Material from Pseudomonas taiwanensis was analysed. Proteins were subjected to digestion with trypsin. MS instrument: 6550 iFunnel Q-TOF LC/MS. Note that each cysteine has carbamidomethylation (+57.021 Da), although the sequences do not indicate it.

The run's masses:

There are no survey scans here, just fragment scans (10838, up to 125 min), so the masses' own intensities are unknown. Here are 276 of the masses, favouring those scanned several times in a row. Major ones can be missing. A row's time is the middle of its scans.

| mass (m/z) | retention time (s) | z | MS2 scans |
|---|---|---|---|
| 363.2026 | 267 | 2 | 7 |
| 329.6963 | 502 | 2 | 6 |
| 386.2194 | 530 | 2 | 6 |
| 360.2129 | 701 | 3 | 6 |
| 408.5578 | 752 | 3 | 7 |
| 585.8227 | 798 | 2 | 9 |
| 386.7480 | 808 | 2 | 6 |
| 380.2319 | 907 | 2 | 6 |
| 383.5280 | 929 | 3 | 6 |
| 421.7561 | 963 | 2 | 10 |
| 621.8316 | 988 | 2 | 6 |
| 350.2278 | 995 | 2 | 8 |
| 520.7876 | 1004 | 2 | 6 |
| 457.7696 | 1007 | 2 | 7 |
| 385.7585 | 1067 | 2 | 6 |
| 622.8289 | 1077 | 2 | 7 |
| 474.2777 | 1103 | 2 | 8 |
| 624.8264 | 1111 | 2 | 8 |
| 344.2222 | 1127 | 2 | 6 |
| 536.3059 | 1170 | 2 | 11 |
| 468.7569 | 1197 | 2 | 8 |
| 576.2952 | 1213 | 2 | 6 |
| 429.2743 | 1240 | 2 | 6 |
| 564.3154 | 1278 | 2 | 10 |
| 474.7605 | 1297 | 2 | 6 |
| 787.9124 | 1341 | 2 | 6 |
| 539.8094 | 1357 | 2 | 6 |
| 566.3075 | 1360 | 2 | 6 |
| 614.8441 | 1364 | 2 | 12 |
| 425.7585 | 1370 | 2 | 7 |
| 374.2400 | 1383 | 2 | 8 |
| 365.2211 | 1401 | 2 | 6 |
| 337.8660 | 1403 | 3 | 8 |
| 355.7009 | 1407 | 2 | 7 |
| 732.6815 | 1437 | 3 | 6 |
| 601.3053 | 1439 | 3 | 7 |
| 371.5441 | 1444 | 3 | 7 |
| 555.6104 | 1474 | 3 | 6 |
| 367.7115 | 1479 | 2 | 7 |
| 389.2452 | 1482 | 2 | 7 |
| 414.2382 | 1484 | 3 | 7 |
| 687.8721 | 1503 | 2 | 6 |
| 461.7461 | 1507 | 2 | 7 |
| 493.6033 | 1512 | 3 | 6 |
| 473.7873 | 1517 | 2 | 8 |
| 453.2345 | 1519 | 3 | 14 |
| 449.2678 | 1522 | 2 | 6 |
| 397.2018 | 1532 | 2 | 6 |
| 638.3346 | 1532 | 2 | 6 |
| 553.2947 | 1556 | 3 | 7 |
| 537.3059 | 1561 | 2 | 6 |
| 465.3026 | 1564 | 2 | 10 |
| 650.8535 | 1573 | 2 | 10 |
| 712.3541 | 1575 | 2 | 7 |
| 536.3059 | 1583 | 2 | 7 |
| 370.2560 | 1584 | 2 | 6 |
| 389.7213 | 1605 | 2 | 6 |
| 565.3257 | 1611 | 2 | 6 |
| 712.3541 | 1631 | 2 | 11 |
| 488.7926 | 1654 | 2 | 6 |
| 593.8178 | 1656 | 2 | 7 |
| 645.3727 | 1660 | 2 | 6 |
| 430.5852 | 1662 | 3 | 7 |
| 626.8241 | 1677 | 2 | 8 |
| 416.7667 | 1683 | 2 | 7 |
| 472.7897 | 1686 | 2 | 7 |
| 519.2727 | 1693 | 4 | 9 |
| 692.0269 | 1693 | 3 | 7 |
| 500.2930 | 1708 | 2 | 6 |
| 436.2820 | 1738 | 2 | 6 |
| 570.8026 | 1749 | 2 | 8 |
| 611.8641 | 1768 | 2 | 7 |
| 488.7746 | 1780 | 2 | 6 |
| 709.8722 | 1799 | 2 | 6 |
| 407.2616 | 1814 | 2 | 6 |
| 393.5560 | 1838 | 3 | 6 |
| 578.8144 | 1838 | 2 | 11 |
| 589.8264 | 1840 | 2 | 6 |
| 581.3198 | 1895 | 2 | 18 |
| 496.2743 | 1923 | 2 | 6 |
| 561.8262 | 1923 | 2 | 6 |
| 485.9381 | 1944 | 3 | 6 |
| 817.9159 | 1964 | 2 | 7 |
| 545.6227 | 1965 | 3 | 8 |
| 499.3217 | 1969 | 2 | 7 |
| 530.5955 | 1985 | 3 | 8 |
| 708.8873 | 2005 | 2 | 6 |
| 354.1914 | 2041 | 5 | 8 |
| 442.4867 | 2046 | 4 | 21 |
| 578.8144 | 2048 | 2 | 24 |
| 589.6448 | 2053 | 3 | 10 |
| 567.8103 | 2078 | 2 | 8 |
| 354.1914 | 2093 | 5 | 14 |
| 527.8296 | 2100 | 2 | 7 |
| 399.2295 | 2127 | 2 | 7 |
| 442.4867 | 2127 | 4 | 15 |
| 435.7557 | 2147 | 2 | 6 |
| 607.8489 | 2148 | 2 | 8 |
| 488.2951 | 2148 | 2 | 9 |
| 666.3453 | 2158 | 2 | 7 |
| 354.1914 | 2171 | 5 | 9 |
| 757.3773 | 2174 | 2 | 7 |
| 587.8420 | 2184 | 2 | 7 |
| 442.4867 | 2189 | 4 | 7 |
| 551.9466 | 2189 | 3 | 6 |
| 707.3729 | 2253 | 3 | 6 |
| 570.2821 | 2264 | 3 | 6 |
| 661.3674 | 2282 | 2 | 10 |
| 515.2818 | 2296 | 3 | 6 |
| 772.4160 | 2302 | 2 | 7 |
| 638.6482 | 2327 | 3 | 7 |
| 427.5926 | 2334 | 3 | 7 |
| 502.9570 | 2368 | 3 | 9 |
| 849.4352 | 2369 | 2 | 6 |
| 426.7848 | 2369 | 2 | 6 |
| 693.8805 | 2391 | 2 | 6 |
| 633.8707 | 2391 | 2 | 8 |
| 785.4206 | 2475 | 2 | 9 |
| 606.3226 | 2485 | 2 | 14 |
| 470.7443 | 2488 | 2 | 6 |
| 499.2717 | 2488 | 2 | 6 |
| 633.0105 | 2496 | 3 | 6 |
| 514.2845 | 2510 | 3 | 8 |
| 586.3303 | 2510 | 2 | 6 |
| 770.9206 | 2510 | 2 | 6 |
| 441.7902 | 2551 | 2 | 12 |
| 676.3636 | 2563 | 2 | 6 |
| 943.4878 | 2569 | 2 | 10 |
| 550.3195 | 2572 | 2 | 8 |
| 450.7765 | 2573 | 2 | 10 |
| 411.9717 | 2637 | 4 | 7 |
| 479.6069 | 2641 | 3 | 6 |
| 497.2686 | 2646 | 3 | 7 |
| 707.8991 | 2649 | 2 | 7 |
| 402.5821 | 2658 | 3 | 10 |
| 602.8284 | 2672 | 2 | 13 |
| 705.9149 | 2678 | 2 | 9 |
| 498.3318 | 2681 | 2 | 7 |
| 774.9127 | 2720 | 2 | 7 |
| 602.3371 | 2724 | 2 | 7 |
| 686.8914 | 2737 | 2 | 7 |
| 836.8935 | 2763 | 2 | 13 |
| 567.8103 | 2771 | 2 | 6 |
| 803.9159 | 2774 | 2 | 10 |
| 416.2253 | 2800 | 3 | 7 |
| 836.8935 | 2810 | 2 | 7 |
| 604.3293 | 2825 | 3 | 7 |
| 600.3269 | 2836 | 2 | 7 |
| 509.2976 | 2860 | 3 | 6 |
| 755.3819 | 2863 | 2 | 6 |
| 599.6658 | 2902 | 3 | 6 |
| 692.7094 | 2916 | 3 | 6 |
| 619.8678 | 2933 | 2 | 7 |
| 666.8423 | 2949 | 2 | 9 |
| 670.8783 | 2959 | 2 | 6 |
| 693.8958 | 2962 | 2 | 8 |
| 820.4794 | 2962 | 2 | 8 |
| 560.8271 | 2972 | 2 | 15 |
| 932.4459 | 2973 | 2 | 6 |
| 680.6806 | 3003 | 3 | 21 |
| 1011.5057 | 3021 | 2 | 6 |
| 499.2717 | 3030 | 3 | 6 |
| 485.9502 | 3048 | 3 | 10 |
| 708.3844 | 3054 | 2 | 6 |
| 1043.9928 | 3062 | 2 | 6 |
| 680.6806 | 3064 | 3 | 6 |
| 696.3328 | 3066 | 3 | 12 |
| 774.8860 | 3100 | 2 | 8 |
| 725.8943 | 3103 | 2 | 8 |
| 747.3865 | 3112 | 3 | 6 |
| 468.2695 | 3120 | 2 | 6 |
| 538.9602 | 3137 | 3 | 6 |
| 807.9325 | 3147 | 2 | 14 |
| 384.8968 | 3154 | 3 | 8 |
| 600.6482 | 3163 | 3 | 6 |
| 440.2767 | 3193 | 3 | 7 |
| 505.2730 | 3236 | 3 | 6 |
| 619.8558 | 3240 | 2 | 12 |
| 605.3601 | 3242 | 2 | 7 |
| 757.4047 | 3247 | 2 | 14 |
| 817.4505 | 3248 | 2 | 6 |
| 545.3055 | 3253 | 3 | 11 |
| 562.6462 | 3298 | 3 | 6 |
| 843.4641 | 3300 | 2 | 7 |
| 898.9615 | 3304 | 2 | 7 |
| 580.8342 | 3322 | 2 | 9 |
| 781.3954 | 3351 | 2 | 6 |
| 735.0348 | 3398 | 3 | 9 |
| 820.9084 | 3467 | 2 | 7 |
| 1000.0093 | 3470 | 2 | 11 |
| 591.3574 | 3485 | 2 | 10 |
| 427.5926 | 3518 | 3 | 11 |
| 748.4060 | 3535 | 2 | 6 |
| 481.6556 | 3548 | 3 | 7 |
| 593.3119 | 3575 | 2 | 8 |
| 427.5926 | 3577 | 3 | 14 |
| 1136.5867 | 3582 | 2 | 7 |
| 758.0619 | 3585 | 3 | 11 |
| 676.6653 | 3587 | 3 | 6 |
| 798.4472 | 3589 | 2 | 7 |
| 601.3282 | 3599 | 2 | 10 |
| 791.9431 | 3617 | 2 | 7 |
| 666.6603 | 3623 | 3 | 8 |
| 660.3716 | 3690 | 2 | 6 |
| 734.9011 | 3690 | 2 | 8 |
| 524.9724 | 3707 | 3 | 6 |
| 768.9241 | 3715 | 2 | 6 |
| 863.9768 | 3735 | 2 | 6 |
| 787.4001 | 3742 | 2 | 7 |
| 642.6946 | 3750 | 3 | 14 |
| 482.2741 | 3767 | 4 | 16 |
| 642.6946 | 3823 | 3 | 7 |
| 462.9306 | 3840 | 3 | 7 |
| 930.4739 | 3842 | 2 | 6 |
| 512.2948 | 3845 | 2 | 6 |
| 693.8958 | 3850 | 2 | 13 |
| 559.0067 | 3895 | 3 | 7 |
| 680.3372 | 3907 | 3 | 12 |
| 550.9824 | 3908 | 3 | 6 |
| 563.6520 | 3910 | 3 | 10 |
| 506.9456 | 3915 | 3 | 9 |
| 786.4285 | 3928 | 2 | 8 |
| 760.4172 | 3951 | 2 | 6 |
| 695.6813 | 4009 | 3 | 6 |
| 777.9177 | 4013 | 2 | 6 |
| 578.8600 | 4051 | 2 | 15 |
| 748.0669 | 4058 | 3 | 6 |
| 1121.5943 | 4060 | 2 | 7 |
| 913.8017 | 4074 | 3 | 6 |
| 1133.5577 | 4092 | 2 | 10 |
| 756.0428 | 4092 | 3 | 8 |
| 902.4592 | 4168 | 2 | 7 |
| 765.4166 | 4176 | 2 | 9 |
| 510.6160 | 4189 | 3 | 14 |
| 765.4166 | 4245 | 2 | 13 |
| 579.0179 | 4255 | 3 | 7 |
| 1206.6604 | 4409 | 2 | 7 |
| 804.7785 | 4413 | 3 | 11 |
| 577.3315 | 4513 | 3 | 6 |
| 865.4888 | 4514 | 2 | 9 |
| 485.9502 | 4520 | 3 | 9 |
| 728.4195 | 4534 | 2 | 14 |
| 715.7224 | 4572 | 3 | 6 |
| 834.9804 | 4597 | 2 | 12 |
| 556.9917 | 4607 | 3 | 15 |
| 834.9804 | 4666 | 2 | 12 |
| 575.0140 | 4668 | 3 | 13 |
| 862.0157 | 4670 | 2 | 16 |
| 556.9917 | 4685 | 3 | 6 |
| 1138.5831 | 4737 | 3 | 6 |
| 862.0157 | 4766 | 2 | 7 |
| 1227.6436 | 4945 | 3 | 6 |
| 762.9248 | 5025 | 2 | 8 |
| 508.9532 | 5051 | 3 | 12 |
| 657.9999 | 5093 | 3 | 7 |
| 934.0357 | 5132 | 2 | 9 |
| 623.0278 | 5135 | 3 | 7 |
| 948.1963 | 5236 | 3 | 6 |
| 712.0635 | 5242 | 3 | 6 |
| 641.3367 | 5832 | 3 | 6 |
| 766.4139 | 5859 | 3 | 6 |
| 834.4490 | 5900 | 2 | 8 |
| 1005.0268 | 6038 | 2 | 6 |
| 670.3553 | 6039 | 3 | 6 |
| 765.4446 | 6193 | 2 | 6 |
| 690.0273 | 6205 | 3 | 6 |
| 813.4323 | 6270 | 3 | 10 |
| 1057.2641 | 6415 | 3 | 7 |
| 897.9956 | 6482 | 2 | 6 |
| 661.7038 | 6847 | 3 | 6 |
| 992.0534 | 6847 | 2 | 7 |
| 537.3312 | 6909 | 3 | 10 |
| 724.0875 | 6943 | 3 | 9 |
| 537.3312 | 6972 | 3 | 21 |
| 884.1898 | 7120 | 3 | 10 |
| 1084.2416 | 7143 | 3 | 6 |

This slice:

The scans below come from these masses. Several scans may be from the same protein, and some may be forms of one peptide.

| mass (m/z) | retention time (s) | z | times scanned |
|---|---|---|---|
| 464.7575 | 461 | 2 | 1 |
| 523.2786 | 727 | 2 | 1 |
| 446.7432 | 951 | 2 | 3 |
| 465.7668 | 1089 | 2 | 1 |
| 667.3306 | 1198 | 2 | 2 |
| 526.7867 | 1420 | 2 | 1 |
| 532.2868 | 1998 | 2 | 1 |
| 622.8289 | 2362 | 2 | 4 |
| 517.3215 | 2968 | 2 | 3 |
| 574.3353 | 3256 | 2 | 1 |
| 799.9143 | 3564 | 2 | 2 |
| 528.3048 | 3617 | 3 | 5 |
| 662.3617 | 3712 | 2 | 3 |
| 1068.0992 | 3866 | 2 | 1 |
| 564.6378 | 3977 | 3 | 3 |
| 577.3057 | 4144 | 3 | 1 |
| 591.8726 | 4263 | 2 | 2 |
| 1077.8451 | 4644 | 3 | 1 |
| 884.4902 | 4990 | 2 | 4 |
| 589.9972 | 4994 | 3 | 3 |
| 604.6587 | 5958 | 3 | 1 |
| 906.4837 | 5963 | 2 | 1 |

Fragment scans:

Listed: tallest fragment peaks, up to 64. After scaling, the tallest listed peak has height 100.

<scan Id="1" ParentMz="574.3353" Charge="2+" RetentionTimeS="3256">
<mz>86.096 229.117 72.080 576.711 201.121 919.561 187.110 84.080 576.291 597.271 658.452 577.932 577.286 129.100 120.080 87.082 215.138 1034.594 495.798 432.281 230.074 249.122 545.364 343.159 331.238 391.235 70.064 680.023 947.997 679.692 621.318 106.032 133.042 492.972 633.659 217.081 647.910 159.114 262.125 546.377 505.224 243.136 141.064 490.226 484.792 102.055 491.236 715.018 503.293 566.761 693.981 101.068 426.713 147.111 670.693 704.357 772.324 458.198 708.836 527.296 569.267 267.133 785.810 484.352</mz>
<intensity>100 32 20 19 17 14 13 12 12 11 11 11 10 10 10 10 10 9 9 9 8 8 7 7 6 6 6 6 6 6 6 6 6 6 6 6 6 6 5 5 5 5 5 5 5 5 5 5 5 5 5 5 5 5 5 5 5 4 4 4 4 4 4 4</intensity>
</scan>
Peptide: IDNFLITALK
Assignment confidence: secure, 99%
From: Pseudouridine synthase (rluC, A0A7L9G9J1)
Marked peaks: 84.080 -> Imm-K-NH3, 86.096 -> Imm-L/I, 120.080 -> Imm-F, 147.111 -> y1, 201.121 -> a2, 229.117 -> b2, 331.238 -> y3, 343.159 -> b3, 432.281 -> y4, 490.226 -> b4, 545.364 -> y5, 658.452 -> y6, 919.561 -> y8, 1034.594 -> y9

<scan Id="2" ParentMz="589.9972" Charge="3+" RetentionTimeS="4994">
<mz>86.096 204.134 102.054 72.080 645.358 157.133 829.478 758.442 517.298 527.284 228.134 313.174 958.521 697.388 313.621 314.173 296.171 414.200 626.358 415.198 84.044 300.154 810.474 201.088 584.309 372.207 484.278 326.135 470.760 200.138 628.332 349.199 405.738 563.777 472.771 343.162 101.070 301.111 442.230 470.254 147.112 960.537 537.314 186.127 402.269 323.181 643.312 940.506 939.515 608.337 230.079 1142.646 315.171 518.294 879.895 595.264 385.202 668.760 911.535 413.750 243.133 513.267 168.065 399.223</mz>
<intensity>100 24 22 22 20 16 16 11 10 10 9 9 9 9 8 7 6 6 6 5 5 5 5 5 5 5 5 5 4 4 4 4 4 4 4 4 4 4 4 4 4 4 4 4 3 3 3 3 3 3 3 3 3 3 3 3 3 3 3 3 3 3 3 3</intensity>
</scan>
Peptide: INDAIVALEALQDVVGK
Assignment confidence: secure, 99%
From: Homoserine dehydrogenase (ICN73_11870, A0A7L9GMI1)
Marked peaks: 72.080 -> Imm-V, 84.044 -> Imm-E-H2O, 86.096 -> Imm-L/I, 101.070 -> Imm-Q, 102.054 -> Imm-E, 147.112 -> y1, 200.138 -> a2, 201.088 -> EA internal, 204.134 -> y2, 228.134 -> b2, 230.079 -> ND internal, 243.133 -> LE internal, 300.154 -> DAI internal, 314.173 -> y6-H2O++, 315.171 -> a3, 323.181 -> y6++, 326.135 -> b3-NH3, 343.162 -> b3, 399.223 -> DAIV internal, 402.269 -> y4, 414.200 -> b4, 442.230 -> EALQ internal, 470.760 -> y9-H2O++, 517.298 -> y5, 527.284 -> b5, 608.337 -> b6-H2O, 626.358 -> b6, 628.332 -> y6-NH3, 645.358 -> y6, 697.388 -> b7, 758.442 -> y7, 810.474 -> b8, 829.478 -> y8, 939.515 -> b9, 940.506 -> y9-H2O, 958.521 -> y9, 1142.646 -> y11

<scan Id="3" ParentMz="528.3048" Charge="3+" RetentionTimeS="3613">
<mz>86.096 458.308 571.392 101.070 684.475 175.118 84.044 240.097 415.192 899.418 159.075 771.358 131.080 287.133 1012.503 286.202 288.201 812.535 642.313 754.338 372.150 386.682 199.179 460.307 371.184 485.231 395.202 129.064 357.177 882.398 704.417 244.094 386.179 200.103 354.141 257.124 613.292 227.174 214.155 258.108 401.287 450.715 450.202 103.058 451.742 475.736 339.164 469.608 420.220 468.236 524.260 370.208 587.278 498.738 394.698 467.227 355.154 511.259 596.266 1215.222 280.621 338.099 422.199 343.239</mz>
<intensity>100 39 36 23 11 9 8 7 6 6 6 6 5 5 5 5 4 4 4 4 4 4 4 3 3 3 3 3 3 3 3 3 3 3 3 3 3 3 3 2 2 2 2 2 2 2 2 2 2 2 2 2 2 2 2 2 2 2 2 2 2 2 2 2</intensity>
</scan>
Peptide: SAQQLNEQLLGLLR
Assignment confidence: probable, 90%
From: Large ribosomal subunit protein uL29 (rpmC, A0A7L9GHY8)
Marked peaks: 84.044 -> Imm-E-H2O, 86.096 -> Imm-L/I, 101.070 -> Imm-Q, 131.080 -> a2, 159.075 -> b2, 175.118 -> y1, 199.179 -> LL-CO internal, 200.103 -> AQ internal, 227.174 -> LL internal, 240.097 -> EQ-H2O internal, 244.094 -> NE internal, 257.124 -> QQ internal, 258.108 -> EQ internal, 286.202 -> y5++, 287.133 -> b3, 288.201 -> y2, 339.164 -> LNE-H2O internal, 354.141 -> NEQ-H2O internal, 357.177 -> LNE internal, 370.208 -> QQL internal, 372.150 -> NEQ internal, 401.287 -> y3, 415.192 -> b4, 458.308 -> y4, 485.231 -> QLNE internal, 511.259 -> b5-NH3, 571.392 -> y5, 642.313 -> b6, 684.475 -> y6, 754.338 -> b7-NH3, 771.358 -> b7, 812.535 -> y7, 882.398 -> b8-NH3, 899.418 -> b8, 1012.503 -> b9

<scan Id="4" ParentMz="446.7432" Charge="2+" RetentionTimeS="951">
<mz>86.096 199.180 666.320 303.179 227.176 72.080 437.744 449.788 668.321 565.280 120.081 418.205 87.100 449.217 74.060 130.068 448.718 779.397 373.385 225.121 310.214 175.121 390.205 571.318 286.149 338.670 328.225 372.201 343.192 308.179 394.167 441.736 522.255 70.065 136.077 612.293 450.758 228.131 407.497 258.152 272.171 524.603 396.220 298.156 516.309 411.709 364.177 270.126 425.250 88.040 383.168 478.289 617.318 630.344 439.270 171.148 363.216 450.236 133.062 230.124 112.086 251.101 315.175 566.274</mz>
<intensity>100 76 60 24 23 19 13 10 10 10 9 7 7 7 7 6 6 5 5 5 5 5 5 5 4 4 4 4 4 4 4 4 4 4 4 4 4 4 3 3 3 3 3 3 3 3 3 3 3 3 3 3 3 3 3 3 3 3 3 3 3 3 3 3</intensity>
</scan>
Peptide: IITFDQR
Assignment confidence: secure, 99%
From: Proline iminopeptidase (pip, A0A7L9GK75)
Marked peaks: 74.060 -> Imm-T, 86.096 -> Imm-L/I, 87.100 -> Imm-L/I iso1, 88.040 -> Imm-D, 112.086 -> Imm-R-NH3, 120.081 -> Imm-F, 175.121 -> y1, 199.180 -> a2, 227.176 -> b2, 286.149 -> y2-NH3, 303.179 -> y2, 310.214 -> b3-H2O, 328.225 -> b3, 390.205 -> y6++, 418.205 -> y3, 437.744 -> precursor-H2O++, 565.280 -> y4, 666.320 -> y5, 779.397 -> y6

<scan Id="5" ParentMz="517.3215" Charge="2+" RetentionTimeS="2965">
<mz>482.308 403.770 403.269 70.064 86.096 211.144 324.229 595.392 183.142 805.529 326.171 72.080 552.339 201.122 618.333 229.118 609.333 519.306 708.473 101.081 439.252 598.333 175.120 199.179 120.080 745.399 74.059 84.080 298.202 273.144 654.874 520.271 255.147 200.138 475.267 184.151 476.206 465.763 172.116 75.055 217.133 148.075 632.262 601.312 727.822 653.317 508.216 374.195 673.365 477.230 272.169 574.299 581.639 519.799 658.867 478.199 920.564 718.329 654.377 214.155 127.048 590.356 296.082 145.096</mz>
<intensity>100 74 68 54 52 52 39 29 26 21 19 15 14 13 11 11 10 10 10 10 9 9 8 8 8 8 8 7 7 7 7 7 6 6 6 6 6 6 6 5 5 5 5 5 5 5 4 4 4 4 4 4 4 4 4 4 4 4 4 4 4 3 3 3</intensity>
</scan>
Peptide: LDPLLPIPR
Assignment confidence: secure, 99%
From: Outer membrane protein assembly factor BamC (bamC, A0ABR6VCC8)
Marked peaks: 70.064 -> Imm-P, 86.096 -> Imm-L/I, 175.120 -> y1, 201.122 -> a2, 211.144 -> PL internal, 229.118 -> b2, 255.147 -> y2-NH3, 272.169 -> y2, 298.202 -> y5++, 324.229 -> PLL internal, 326.171 -> b3, 403.269 -> y7++, 439.252 -> b4, 482.308 -> y4, 552.339 -> b5, 595.392 -> y5, 708.473 -> y6, 805.529 -> y7, 920.564 -> y8

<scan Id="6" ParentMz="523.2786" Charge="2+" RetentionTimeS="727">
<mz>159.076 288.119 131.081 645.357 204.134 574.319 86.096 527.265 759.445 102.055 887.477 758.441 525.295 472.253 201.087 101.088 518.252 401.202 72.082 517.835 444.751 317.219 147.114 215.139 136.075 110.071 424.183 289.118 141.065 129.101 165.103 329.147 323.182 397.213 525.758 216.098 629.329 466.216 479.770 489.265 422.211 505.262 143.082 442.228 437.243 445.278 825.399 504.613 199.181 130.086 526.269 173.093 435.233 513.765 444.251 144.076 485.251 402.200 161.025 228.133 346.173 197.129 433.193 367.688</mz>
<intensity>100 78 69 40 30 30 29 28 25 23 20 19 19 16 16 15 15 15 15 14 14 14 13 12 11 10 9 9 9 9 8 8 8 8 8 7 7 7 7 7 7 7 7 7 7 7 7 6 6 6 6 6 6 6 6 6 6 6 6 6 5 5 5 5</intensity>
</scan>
Peptide: SAELAEQLGK
Assignment confidence: secure, 99%
From: Pyrroline-5-carboxylate reductase (proC, A0A7L9GKK3)
Marked peaks: 86.096 -> Imm-L/I, 102.055 -> Imm-E, 129.101 -> y1-H2O, 130.086 -> y1-NH3, 131.081 -> a2, 141.065 -> b2-H2O, 147.114 -> y1, 159.076 -> b2, 173.093 -> AE-CO internal, 201.087 -> AE internal, 204.134 -> y2, 288.119 -> b3, 317.219 -> y3, 323.182 -> y6++, 329.147 -> AEQ internal, 401.202 -> b4, 435.233 -> y8-H2O++, 442.228 -> LAEQ internal, 444.251 -> y8++, 445.278 -> y4, 479.770 -> y9++, 574.319 -> y5, 645.357 -> y6, 758.441 -> y7, 825.399 -> b8-NH3, 887.477 -> y8

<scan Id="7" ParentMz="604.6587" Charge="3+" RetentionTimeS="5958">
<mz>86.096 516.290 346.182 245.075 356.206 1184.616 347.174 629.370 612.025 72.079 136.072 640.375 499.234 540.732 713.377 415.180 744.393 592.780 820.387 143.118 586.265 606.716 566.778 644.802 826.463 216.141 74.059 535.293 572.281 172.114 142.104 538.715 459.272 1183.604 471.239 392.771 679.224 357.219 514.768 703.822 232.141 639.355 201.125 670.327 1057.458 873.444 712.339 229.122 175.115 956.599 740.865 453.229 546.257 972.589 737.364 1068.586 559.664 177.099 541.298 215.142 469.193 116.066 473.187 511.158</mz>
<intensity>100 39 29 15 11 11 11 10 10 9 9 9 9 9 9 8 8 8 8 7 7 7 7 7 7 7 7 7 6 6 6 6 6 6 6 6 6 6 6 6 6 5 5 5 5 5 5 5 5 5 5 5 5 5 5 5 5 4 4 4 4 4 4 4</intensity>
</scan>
Peptide: LELIEDLLEDIGLGNR
Assignment confidence: secure, 99%
From: guanosine-3',5'-bis(diphosphate) 3'-diphosphatase (spoT, A0A7L9GJJ6)
Marked peaks: 86.096 -> Imm-L/I, 215.142 -> a2, 245.075 -> ED internal, 346.182 -> y3, 415.180 -> EDIG internal, 459.272 -> y4, 516.290 -> y5, 541.298 -> y10-H2O++, 629.370 -> y6, 713.377 -> b6, 744.393 -> y7, 826.463 -> b7, 873.444 -> y8, 1068.586 -> b9, 1183.604 -> b10

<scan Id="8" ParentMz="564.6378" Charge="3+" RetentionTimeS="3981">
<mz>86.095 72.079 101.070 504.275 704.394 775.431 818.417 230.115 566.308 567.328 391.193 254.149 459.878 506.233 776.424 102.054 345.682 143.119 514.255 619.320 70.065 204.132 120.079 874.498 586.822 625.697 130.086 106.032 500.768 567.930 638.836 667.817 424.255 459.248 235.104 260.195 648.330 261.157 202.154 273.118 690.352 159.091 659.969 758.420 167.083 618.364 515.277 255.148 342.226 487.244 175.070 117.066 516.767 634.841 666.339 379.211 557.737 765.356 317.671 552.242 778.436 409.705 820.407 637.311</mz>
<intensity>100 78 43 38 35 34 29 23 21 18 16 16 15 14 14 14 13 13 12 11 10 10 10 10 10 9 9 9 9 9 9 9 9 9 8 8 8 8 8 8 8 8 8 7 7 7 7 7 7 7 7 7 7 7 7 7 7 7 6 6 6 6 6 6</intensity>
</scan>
Peptide: DHPGVLAQVASILSER
Assignment confidence: secure, 99%
From: Homoserine dehydrogenase (ICN73_11870, A0A7L9GMI1)
Marked peaks: 70.065 -> Imm-P, 72.079 -> Imm-V, 86.095 -> Imm-L/I, 101.070 -> Imm-Q, 102.054 -> Imm-E, 254.149 -> PGV internal, 345.682 -> b7++, 379.211 -> y7-H2O++, 391.193 -> y3, 409.705 -> b8++, 459.248 -> b9++, 487.244 -> y4-NH3, 504.275 -> y4, 506.233 -> b5, 619.320 -> b6, 690.352 -> b7, 704.394 -> y6, 775.431 -> y7, 818.417 -> b8, 874.498 -> y8

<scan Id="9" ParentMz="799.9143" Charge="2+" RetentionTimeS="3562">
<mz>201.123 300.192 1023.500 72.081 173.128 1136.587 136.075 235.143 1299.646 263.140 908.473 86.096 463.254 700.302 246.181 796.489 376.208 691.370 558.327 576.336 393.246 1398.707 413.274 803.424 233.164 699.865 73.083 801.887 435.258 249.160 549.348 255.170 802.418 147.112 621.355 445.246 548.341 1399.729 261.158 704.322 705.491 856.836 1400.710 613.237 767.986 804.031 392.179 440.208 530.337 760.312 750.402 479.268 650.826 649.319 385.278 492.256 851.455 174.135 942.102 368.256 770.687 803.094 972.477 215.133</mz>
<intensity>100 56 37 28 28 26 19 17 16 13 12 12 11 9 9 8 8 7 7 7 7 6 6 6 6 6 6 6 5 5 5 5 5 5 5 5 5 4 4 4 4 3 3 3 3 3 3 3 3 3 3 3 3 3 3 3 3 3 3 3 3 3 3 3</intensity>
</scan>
Peptide: SLVYLDGTELDFVK
Assignment confidence: secure, 99%
From: Iron-binding protein IscA (iscA, A0A7L9GH18)
Marked peaks: 72.081 -> Imm-V, 73.083 -> Imm-V iso1, 86.096 -> Imm-L/I, 136.075 -> Imm-Y, 147.112 -> y1, 173.128 -> a2, 201.123 -> b2, 235.143 -> VY-CO internal, 246.181 -> y2, 263.140 -> VY internal, 300.192 -> b3, 392.179 -> YLD internal, 393.246 -> y3, 435.258 -> a4, 445.246 -> b4-H2O, 463.254 -> b4, 548.341 -> a5, 558.327 -> b5-H2O, 576.336 -> b5, 621.355 -> y5, 691.370 -> b6, 699.865 -> y12++, 750.402 -> y6, 851.455 -> y7, 908.473 -> y8, 1023.500 -> y9, 1136.587 -> y10, 1299.646 -> y11, 1398.707 -> y12

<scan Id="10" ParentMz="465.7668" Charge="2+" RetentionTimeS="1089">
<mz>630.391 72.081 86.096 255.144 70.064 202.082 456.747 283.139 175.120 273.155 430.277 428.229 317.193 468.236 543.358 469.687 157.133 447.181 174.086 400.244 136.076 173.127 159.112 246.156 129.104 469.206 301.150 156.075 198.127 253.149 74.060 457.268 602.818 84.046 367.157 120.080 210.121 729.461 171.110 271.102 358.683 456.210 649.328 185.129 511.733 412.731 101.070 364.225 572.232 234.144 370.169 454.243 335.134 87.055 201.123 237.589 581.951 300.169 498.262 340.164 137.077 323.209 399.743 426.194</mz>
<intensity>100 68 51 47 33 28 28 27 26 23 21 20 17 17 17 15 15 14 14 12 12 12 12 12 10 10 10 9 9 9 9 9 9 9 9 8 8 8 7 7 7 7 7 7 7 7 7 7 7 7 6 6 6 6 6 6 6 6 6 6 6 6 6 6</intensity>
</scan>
Peptide: GGSVSLLAAR
Assignment confidence: secure, 99%
From: Outer membrane protein assembly factor BamC (bamC, A0ABR6VCC8)
Marked peaks: 72.081 -> Imm-V, 86.096 -> Imm-L/I, 87.055 -> a2, 157.133 -> LA-CO internal, 173.127 -> SL-CO internal, 174.086 -> a3, 175.120 -> y1, 185.129 -> LA internal, 201.123 -> SL internal, 202.082 -> b3, 246.156 -> y2, 273.155 -> a4, 283.139 -> b4-H2O, 300.169 -> y3-NH3, 301.150 -> b4, 317.193 -> y3, 370.169 -> b5-H2O, 399.743 -> y8-H2O++, 430.277 -> y4, 543.358 -> y5, 630.391 -> y6, 729.461 -> y7

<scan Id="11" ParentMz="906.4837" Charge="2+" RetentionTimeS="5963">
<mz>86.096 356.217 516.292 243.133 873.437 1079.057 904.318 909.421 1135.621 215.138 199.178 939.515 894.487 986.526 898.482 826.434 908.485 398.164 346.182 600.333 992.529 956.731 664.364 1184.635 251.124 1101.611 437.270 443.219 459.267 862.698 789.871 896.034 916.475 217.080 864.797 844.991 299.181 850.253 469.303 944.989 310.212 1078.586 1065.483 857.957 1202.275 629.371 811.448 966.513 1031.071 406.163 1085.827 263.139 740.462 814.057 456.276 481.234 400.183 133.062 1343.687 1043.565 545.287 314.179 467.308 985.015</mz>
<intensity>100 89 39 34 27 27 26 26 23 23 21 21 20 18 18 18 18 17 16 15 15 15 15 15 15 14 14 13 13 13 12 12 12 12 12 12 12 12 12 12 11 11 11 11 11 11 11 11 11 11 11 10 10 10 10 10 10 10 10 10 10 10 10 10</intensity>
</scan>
The same neutral mass as scan 7, at another charge and at about the same time. Recurring here: scan 7's y3, y4, y5, y6 and y8.
Peptide: LELIEDLLEDIGLGNR
Assignment confidence: secure, 99%
From: guanosine-3',5'-bis(diphosphate) 3'-diphosphatase (spoT, A0A7L9GJJ6)
Marked peaks: 86.096 -> Imm-L/I, 215.138 -> a2, 243.133 -> b2, 346.182 -> y3, 356.217 -> b3, 459.267 -> y4, 469.303 -> b4, 516.292 -> y5, 629.371 -> y6, 873.437 -> y8, 986.526 -> y9, 1343.687 -> y12

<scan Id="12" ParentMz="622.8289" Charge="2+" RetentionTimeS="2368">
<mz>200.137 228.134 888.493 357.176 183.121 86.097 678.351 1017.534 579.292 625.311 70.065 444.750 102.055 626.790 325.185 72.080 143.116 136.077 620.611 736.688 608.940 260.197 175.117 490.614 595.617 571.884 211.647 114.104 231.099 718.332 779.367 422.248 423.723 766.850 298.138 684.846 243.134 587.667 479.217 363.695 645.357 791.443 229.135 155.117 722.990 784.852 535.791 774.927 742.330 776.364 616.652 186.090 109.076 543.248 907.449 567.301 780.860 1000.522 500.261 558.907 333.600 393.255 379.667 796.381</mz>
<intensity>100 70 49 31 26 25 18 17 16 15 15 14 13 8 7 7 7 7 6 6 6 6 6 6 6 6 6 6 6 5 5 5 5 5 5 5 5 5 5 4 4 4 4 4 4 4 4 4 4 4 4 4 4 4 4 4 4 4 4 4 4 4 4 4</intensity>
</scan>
Peptide: no peptide assigned

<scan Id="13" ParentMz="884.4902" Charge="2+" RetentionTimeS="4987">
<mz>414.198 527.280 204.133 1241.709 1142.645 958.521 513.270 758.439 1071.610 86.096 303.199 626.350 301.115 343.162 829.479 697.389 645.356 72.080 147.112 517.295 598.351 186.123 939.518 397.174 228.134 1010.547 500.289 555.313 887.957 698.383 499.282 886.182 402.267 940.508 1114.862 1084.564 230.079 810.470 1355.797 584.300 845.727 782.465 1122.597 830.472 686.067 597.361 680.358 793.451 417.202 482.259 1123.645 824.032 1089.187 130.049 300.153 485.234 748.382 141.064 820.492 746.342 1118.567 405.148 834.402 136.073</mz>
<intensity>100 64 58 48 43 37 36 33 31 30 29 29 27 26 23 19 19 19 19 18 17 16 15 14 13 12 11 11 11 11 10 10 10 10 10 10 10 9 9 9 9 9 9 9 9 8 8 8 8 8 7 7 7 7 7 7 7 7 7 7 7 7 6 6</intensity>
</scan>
Same neutral mass as scan 2, in a different charge state and at about the same time. Recurring here: scan 2's y2, y4, y5, y6, y7, y8, y9 and y11.
Peptide: INDAIVALEALQDVVGK
Assignment confidence: secure, 99%
From: Homoserine dehydrogenase (ICN73_11870, A0A7L9GMI1)
Marked peaks: 72.080 -> Imm-V, 86.096 -> Imm-L/I, 147.112 -> y1, 186.123 -> y2-H2O, 204.133 -> y2, 228.134 -> b2, 230.079 -> ND internal, 300.153 -> DAI internal, 301.115 -> NDA internal, 303.199 -> y3, 343.162 -> b3, 397.174 -> b4-NH3, 402.267 -> y4, 414.198 -> b4, 499.282 -> y5-H2O, 517.295 -> y5, 527.280 -> b5, 598.351 -> a6, 626.350 -> b6, 645.356 -> y6, 680.358 -> b7-NH3, 697.389 -> b7, 758.439 -> y7, 793.451 -> b8-NH3, 810.470 -> b8, 829.479 -> y8, 939.518 -> b9, 940.508 -> y9-H2O, 958.521 -> y9, 1010.547 -> b10, 1071.610 -> y10, 1123.645 -> b11, 1142.645 -> y11, 1241.709 -> y12

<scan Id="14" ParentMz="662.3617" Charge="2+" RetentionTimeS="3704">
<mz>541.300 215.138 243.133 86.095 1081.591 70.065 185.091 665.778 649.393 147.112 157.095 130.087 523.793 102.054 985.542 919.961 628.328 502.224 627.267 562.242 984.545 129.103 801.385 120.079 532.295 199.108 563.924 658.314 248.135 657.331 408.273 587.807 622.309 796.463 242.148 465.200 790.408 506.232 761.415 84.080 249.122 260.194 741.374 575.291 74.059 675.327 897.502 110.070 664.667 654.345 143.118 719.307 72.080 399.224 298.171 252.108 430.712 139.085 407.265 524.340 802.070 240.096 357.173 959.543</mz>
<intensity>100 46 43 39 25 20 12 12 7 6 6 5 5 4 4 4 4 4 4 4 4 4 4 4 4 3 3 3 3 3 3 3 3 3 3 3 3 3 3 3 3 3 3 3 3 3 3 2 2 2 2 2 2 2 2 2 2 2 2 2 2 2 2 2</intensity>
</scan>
Peptide: LEPSTFELFLK
Assignment confidence: secure, 99%
From: Phosphoribosylaminoimidazole-succinocarboxamide synthase (purC, A0ABR6VCF3)
Marked peaks: 70.065 -> Imm-P, 74.059 -> Imm-T, 84.080 -> Imm-K-NH3, 86.095 -> Imm-L/I, 102.054 -> Imm-E, 120.079 -> Imm-F, 129.103 -> y1-H2O, 130.087 -> y1-NH3, 147.112 -> y1, 157.095 -> PS-CO internal, 185.091 -> PS internal, 215.138 -> a2, 243.133 -> b2, 249.122 -> TF internal, 260.194 -> y2, 407.265 -> y3, 465.200 -> STFE internal, 532.295 -> y9-H2O++, 541.300 -> y9++, 649.393 -> y5, 657.331 -> b6-H2O, 675.327 -> b6, 796.463 -> y6, 897.502 -> y7, 984.545 -> y8, 985.542 -> y8 iso1, 1081.591 -> y9

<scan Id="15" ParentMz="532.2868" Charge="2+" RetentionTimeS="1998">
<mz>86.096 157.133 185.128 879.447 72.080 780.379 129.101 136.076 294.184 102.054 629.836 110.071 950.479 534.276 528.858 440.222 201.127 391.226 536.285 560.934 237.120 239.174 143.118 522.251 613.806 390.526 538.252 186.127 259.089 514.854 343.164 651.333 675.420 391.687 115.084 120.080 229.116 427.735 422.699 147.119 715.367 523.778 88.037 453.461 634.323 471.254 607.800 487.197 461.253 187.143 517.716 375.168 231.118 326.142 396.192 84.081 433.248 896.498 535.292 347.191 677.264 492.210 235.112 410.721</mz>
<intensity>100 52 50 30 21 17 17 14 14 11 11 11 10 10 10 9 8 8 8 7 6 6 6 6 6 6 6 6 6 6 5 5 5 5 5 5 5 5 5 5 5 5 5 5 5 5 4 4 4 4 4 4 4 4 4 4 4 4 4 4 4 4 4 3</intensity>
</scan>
Peptide: no peptide assigned

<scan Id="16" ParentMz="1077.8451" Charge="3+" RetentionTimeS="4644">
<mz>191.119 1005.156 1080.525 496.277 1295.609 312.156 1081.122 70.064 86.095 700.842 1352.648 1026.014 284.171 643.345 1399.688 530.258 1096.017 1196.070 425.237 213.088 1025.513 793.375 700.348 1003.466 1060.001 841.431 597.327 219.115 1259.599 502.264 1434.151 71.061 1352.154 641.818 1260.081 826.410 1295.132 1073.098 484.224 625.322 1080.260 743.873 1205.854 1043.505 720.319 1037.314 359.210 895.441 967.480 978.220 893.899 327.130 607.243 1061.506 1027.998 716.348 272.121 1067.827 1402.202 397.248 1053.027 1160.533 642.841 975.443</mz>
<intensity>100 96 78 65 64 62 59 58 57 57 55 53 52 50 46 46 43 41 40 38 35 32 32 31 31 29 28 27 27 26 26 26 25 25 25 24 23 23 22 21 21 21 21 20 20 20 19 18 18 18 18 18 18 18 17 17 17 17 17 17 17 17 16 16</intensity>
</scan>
Peptide: AFPDVLAEAQALGYAEADPTFDVEGIDAAHK
Assignment confidence: probable, 90%
From: Homoserine dehydrogenase (ICN73_11870, A0A7L9GMI1)
Marked peaks: 70.064 -> Imm-P, 86.095 -> Imm-L/I, 191.119 -> a2, 219.115 -> b2, 284.171 -> y2, 312.156 -> PDV internal, 425.237 -> PDVL internal, 496.277 -> PDVLA internal, 502.264 -> a5, 530.258 -> b5, 625.322 -> b6-H2O, 643.345 -> b6, 700.348 -> y13++, 793.375 -> y15++, 1003.466 -> y19++, 1005.156 -> y29+++, 1025.513 -> b10-NH3, 1060.001 -> y20++, 1259.599 -> y24++, 1295.132 -> y25++, 1399.688 -> y13

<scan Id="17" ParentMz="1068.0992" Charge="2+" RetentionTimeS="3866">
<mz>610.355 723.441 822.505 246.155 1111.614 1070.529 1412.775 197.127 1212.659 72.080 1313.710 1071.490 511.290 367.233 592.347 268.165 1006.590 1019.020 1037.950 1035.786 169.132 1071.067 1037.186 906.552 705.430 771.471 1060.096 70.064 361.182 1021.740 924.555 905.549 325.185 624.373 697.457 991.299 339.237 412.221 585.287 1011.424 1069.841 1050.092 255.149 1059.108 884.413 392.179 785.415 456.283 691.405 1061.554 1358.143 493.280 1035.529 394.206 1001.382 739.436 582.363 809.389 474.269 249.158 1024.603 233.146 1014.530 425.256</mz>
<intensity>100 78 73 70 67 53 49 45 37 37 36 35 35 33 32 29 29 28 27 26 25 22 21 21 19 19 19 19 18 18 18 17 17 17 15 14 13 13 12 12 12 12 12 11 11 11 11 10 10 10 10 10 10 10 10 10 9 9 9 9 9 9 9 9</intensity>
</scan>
Peptide: VPVAGSVIVTTPQDLALLDAR
Assignment confidence: secure, 98%
From: Iron-sulfur cluster carrier protein (apbC, A0ABR6VCB3)
Marked peaks: 70.064 -> Imm-P, 72.080 -> Imm-V, 169.132 -> a2, 197.127 -> b2, 246.155 -> y2, 268.165 -> PVA internal, 325.185 -> PVAG internal, 339.237 -> a4, 361.182 -> y3, 367.233 -> b4, 412.221 -> PVAGS internal, 474.269 -> y4, 493.280 -> b6-H2O, 511.290 -> b6, 582.363 -> a7, 592.347 -> b7-H2O, 610.355 -> b7, 705.430 -> b8-H2O, 723.441 -> b8, 771.471 -> y7, 822.505 -> b9, 905.549 -> b10-H2O, 1006.590 -> b11-H2O, 1024.603 -> b11, 1059.108 -> precursor-H2O++, 1111.614 -> y10, 1212.659 -> y11, 1313.710 -> y12, 1412.775 -> y13

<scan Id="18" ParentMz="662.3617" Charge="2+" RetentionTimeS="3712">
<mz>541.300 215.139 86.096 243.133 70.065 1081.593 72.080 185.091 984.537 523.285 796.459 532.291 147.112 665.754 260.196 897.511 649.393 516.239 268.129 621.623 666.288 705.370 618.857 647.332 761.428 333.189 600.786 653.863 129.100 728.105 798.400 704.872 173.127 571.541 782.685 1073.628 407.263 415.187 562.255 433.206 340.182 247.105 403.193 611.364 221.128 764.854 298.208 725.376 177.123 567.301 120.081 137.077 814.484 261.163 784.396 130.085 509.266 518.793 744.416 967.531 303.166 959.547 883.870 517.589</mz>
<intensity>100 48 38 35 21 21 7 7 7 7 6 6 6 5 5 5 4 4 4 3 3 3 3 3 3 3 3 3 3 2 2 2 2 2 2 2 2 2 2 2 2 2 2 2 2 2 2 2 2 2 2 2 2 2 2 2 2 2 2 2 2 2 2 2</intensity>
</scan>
The same precursor as scan 14 and at about the same time. Recurring here: scan 14's y2, y3, y5, y6, y7, y8, y9 and y9++.
Peptide: LEPSTFELFLK
Assignment confidence: secure, 99%
From: Phosphoribosylaminoimidazole-succinocarboxamide synthase (purC, A0ABR6VCF3)
Marked peaks: 70.065 -> Imm-P, 86.096 -> Imm-L/I, 120.081 -> Imm-F, 130.085 -> y1-NH3, 147.112 -> y1, 185.091 -> PS internal, 215.139 -> a2, 243.133 -> b2, 260.196 -> y2, 340.182 -> b3, 407.263 -> y3, 433.206 -> PSTF internal, 532.291 -> y9-H2O++, 541.300 -> y9++, 649.393 -> y5, 796.459 -> y6, 897.511 -> y7, 984.537 -> y8, 1081.593 -> y9

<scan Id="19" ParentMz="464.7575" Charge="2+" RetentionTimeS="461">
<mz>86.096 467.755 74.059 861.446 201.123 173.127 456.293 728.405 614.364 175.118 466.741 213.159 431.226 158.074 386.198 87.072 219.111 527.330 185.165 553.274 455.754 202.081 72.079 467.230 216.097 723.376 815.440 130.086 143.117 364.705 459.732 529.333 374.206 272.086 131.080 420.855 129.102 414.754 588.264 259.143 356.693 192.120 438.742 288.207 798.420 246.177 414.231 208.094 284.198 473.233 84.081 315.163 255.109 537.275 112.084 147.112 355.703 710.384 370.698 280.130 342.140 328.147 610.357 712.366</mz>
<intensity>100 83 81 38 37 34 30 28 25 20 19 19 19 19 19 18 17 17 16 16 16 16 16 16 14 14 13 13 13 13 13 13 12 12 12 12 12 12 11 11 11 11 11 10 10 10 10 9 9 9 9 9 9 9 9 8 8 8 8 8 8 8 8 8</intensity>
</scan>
Peptide: LSNSAPIAR
Assignment confidence: probable, 90%
From: Transcription elongation factor GreA (greA, A0ABR6V367)
Marked peaks: 86.096 -> Imm-L/I, 173.127 -> a2, 175.118 -> y1, 201.123 -> b2, 315.163 -> b3, 355.703 -> y7-H2O++, 364.705 -> y7++, 455.754 -> precursor-H2O++, 456.293 -> y4, 473.233 -> b5, 527.330 -> y5, 614.364 -> y6, 710.384 -> y7-H2O, 728.405 -> y7, 798.420 -> y8-NH3, 815.440 -> y8

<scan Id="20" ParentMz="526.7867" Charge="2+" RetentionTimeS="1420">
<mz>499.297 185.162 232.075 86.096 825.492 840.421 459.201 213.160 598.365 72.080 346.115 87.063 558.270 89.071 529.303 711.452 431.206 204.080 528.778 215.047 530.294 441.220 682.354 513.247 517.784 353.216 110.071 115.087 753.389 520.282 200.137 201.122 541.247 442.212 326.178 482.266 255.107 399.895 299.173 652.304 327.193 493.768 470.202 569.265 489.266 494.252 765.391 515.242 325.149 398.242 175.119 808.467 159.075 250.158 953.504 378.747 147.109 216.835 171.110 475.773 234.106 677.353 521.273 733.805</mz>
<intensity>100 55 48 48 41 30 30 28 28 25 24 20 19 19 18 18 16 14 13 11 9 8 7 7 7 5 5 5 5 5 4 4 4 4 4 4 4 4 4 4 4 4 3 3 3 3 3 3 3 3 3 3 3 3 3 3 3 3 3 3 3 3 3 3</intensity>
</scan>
Peptide: VLSAIQDHLG
Assignment confidence: secure, 99%
From: Outer membrane protein assembly factor BamC (bamC, A0ABR6VCC8)
Marked peaks: 72.080 -> Imm-V, 86.096 -> Imm-L/I, 110.071 -> Imm-H, 185.162 -> a2, 213.160 -> b2, 326.178 -> y3, 353.216 -> b4-H2O, 489.266 -> b9++, 517.784 -> precursor-H2O++, 569.265 -> y5, 682.354 -> y6, 753.389 -> y7, 840.421 -> y8, 953.504 -> y9

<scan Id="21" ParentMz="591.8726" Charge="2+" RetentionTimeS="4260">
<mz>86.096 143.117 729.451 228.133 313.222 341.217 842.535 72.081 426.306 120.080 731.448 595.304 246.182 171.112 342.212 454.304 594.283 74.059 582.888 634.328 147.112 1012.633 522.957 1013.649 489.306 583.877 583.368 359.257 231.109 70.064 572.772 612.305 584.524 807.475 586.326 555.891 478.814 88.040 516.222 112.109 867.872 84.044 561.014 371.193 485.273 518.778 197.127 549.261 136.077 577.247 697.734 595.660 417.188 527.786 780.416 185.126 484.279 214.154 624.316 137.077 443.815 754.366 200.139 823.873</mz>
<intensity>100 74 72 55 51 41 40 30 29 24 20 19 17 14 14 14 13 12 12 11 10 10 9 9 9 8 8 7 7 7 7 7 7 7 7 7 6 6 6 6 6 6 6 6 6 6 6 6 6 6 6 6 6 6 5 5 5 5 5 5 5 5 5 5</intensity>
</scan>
Peptide: GLGLLGAIELVK
Assignment confidence: secure, 99%
From: Aspartate aminotransferase family protein (HU747_15660, A0ABR6V9Z8)
Marked peaks: 72.081 -> Imm-V, 84.044 -> Imm-E-H2O, 86.096 -> Imm-L/I, 143.117 -> a2, 147.112 -> y1, 171.112 -> b2, 185.126 -> AI internal, 200.139 -> a3, 228.133 -> b3, 246.182 -> y2, 313.222 -> a4, 341.217 -> b4, 371.193 -> GAIE internal, 426.306 -> a5, 454.304 -> b5, 583.368 -> precursor-NH3++, 729.451 -> y7, 842.535 -> y8, 1012.633 -> y10

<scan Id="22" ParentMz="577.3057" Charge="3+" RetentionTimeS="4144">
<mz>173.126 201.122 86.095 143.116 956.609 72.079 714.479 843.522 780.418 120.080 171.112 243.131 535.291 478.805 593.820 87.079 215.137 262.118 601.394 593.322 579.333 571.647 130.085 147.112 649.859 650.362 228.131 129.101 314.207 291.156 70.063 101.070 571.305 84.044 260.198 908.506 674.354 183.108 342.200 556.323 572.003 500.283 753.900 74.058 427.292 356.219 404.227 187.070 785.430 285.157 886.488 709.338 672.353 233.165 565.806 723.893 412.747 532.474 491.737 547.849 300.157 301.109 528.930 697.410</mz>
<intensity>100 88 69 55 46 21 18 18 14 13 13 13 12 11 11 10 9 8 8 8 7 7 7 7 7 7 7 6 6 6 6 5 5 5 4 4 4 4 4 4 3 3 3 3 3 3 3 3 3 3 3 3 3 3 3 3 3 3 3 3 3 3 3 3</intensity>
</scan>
Peptide: GLGGFIGELTLHPFGSK
Assignment confidence: probable, 90%
From: ATP synthase subunit a (atpB, A0ABR6V6L6)
Marked peaks: 70.063 -> Imm-P, 84.044 -> Imm-E-H2O, 86.095 -> Imm-L/I, 120.080 -> Imm-F, 129.101 -> y1-H2O, 130.085 -> y1-NH3, 143.116 -> a2, 147.112 -> y1, 171.112 -> b2, 228.131 -> b3, 262.118 -> GGF internal, 285.157 -> b4, 300.157 -> IGE internal, 500.283 -> y9++, 535.291 -> y5, 571.305 -> precursor-H2O+++, 571.647 -> precursor-NH3+++, 593.322 -> y11++, 593.820 -> y11++ iso1, 649.859 -> y12++, 650.362 -> y12++ iso1, 672.353 -> y6, 780.418 -> y15++, 785.430 -> y7, 886.488 -> y8

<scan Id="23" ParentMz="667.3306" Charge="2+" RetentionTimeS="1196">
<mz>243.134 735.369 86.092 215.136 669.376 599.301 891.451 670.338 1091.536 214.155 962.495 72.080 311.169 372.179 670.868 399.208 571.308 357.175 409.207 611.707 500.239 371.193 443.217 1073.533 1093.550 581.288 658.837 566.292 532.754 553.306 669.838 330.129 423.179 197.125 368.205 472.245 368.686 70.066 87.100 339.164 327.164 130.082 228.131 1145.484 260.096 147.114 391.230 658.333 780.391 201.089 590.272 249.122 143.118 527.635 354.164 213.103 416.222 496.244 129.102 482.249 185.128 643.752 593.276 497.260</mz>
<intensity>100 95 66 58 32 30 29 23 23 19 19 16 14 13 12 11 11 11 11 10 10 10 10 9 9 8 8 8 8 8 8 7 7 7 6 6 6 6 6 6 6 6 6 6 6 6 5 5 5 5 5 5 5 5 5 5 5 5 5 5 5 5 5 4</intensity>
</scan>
Peptide: LEEAGVPTQFDK
Assignment confidence: secure, 99%
From: Phosphoribosylaminoimidazole-succinocarboxamide synthase (purC, A0ABR6VCF3)
Marked peaks: 70.066 -> Imm-P, 72.080 -> Imm-V, 129.102 -> y1-H2O, 147.114 -> y1, 201.089 -> EA internal, 215.136 -> a2, 243.134 -> b2, 327.164 -> PTQ internal, 330.129 -> EEA internal, 354.164 -> b3-H2O, 357.175 -> EAGV internal, 372.179 -> b3, 409.207 -> y3, 443.217 -> b4, 500.239 -> b5, 571.308 -> a6, 581.288 -> b6-H2O, 599.301 -> b6, 658.333 -> precursor-H2O++, 658.837 -> precursor-H2O++ iso1, 735.369 -> y6, 891.451 -> y8, 962.495 -> y9, 1073.533 -> y10-H2O, 1091.536 -> y10

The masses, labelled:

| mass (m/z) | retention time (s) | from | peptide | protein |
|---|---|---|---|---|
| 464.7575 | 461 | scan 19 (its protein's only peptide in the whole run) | LSNSAPIAR | greA (rests on one peptide) |
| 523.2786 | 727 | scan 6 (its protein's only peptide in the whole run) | SAELAEQLGK | proC (rests on one peptide) |
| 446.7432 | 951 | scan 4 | IITFDQR | pip |
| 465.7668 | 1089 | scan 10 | GGSVSLLAAR | bamC |
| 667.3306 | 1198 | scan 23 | LEEAGVPTQFDK | purC |
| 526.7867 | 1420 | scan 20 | VLSAIQDHLG | bamC |
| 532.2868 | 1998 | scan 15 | unknown | - |
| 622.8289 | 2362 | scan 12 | unknown | - |
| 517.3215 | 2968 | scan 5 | LDPLLPIPR | bamC |
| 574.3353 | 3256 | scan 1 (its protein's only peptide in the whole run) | IDNFLITALK | rluC (rests on one peptide) |
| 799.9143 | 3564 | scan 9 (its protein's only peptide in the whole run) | SLVYLDGTELDFVK | iscA (rests on one peptide) |
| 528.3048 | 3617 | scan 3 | SAQQLNEQLLGLLR | rpmC |
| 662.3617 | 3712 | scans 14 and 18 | LEPSTFELFLK | purC |
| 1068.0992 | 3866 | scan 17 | VPVAGSVIVTTPQDLALLDAR | apbC |
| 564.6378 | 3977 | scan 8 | DHPGVLAQVASILSER | Homoserine dehydrogenase (A0A7L9GMI1) |
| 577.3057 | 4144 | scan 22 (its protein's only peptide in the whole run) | GLGGFIGELTLHPFGSK | atpB (rests on one peptide) |
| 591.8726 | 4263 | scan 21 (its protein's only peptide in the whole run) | GLGLLGAIELVK | Aspartate aminotransferase family protein (A0ABR6V9Z8) (rests on one peptide) |
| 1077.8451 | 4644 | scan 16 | AFPDVLAEAQALGYAEADPTFDVEGIDAAHK | Homoserine dehydrogenase (A0A7L9GMI1) |
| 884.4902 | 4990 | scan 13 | INDAIVALEALQDVVGK | Homoserine dehydrogenase (A0A7L9GMI1) |
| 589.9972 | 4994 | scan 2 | INDAIVALEALQDVVGK | Homoserine dehydrogenase (A0A7L9GMI1) |
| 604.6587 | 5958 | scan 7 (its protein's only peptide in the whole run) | LELIEDLLEDIGLGNR | spoT (rests on one peptide) |
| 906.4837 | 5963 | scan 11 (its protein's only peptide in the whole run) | LELIEDLLEDIGLGNR | spoT (rests on one peptide) |

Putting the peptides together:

- Scans 2, 8, 13 and 16: 3 peptides of Homoserine dehydrogenase (ICN73_11870, A0A7L9GMI1). These scans cover residues 173-203, 360-375 and 408-424 of its 434 residues.
- Scans 5, 10 and 20: 3 peptides of Outer membrane protein assembly factor BamC (bamC, A0ABR6VCC8). These scans cover residues 58-66, 230-239 and 363-372 of its 372 residues.
- Scans 14, 18 and 23: 2 peptides of Phosphoribosylaminoimidazole-succinocarboxamide synthase (purC, A0ABR6VCF3). These scans cover residues 61-72 and 113-123 of its 236 residues.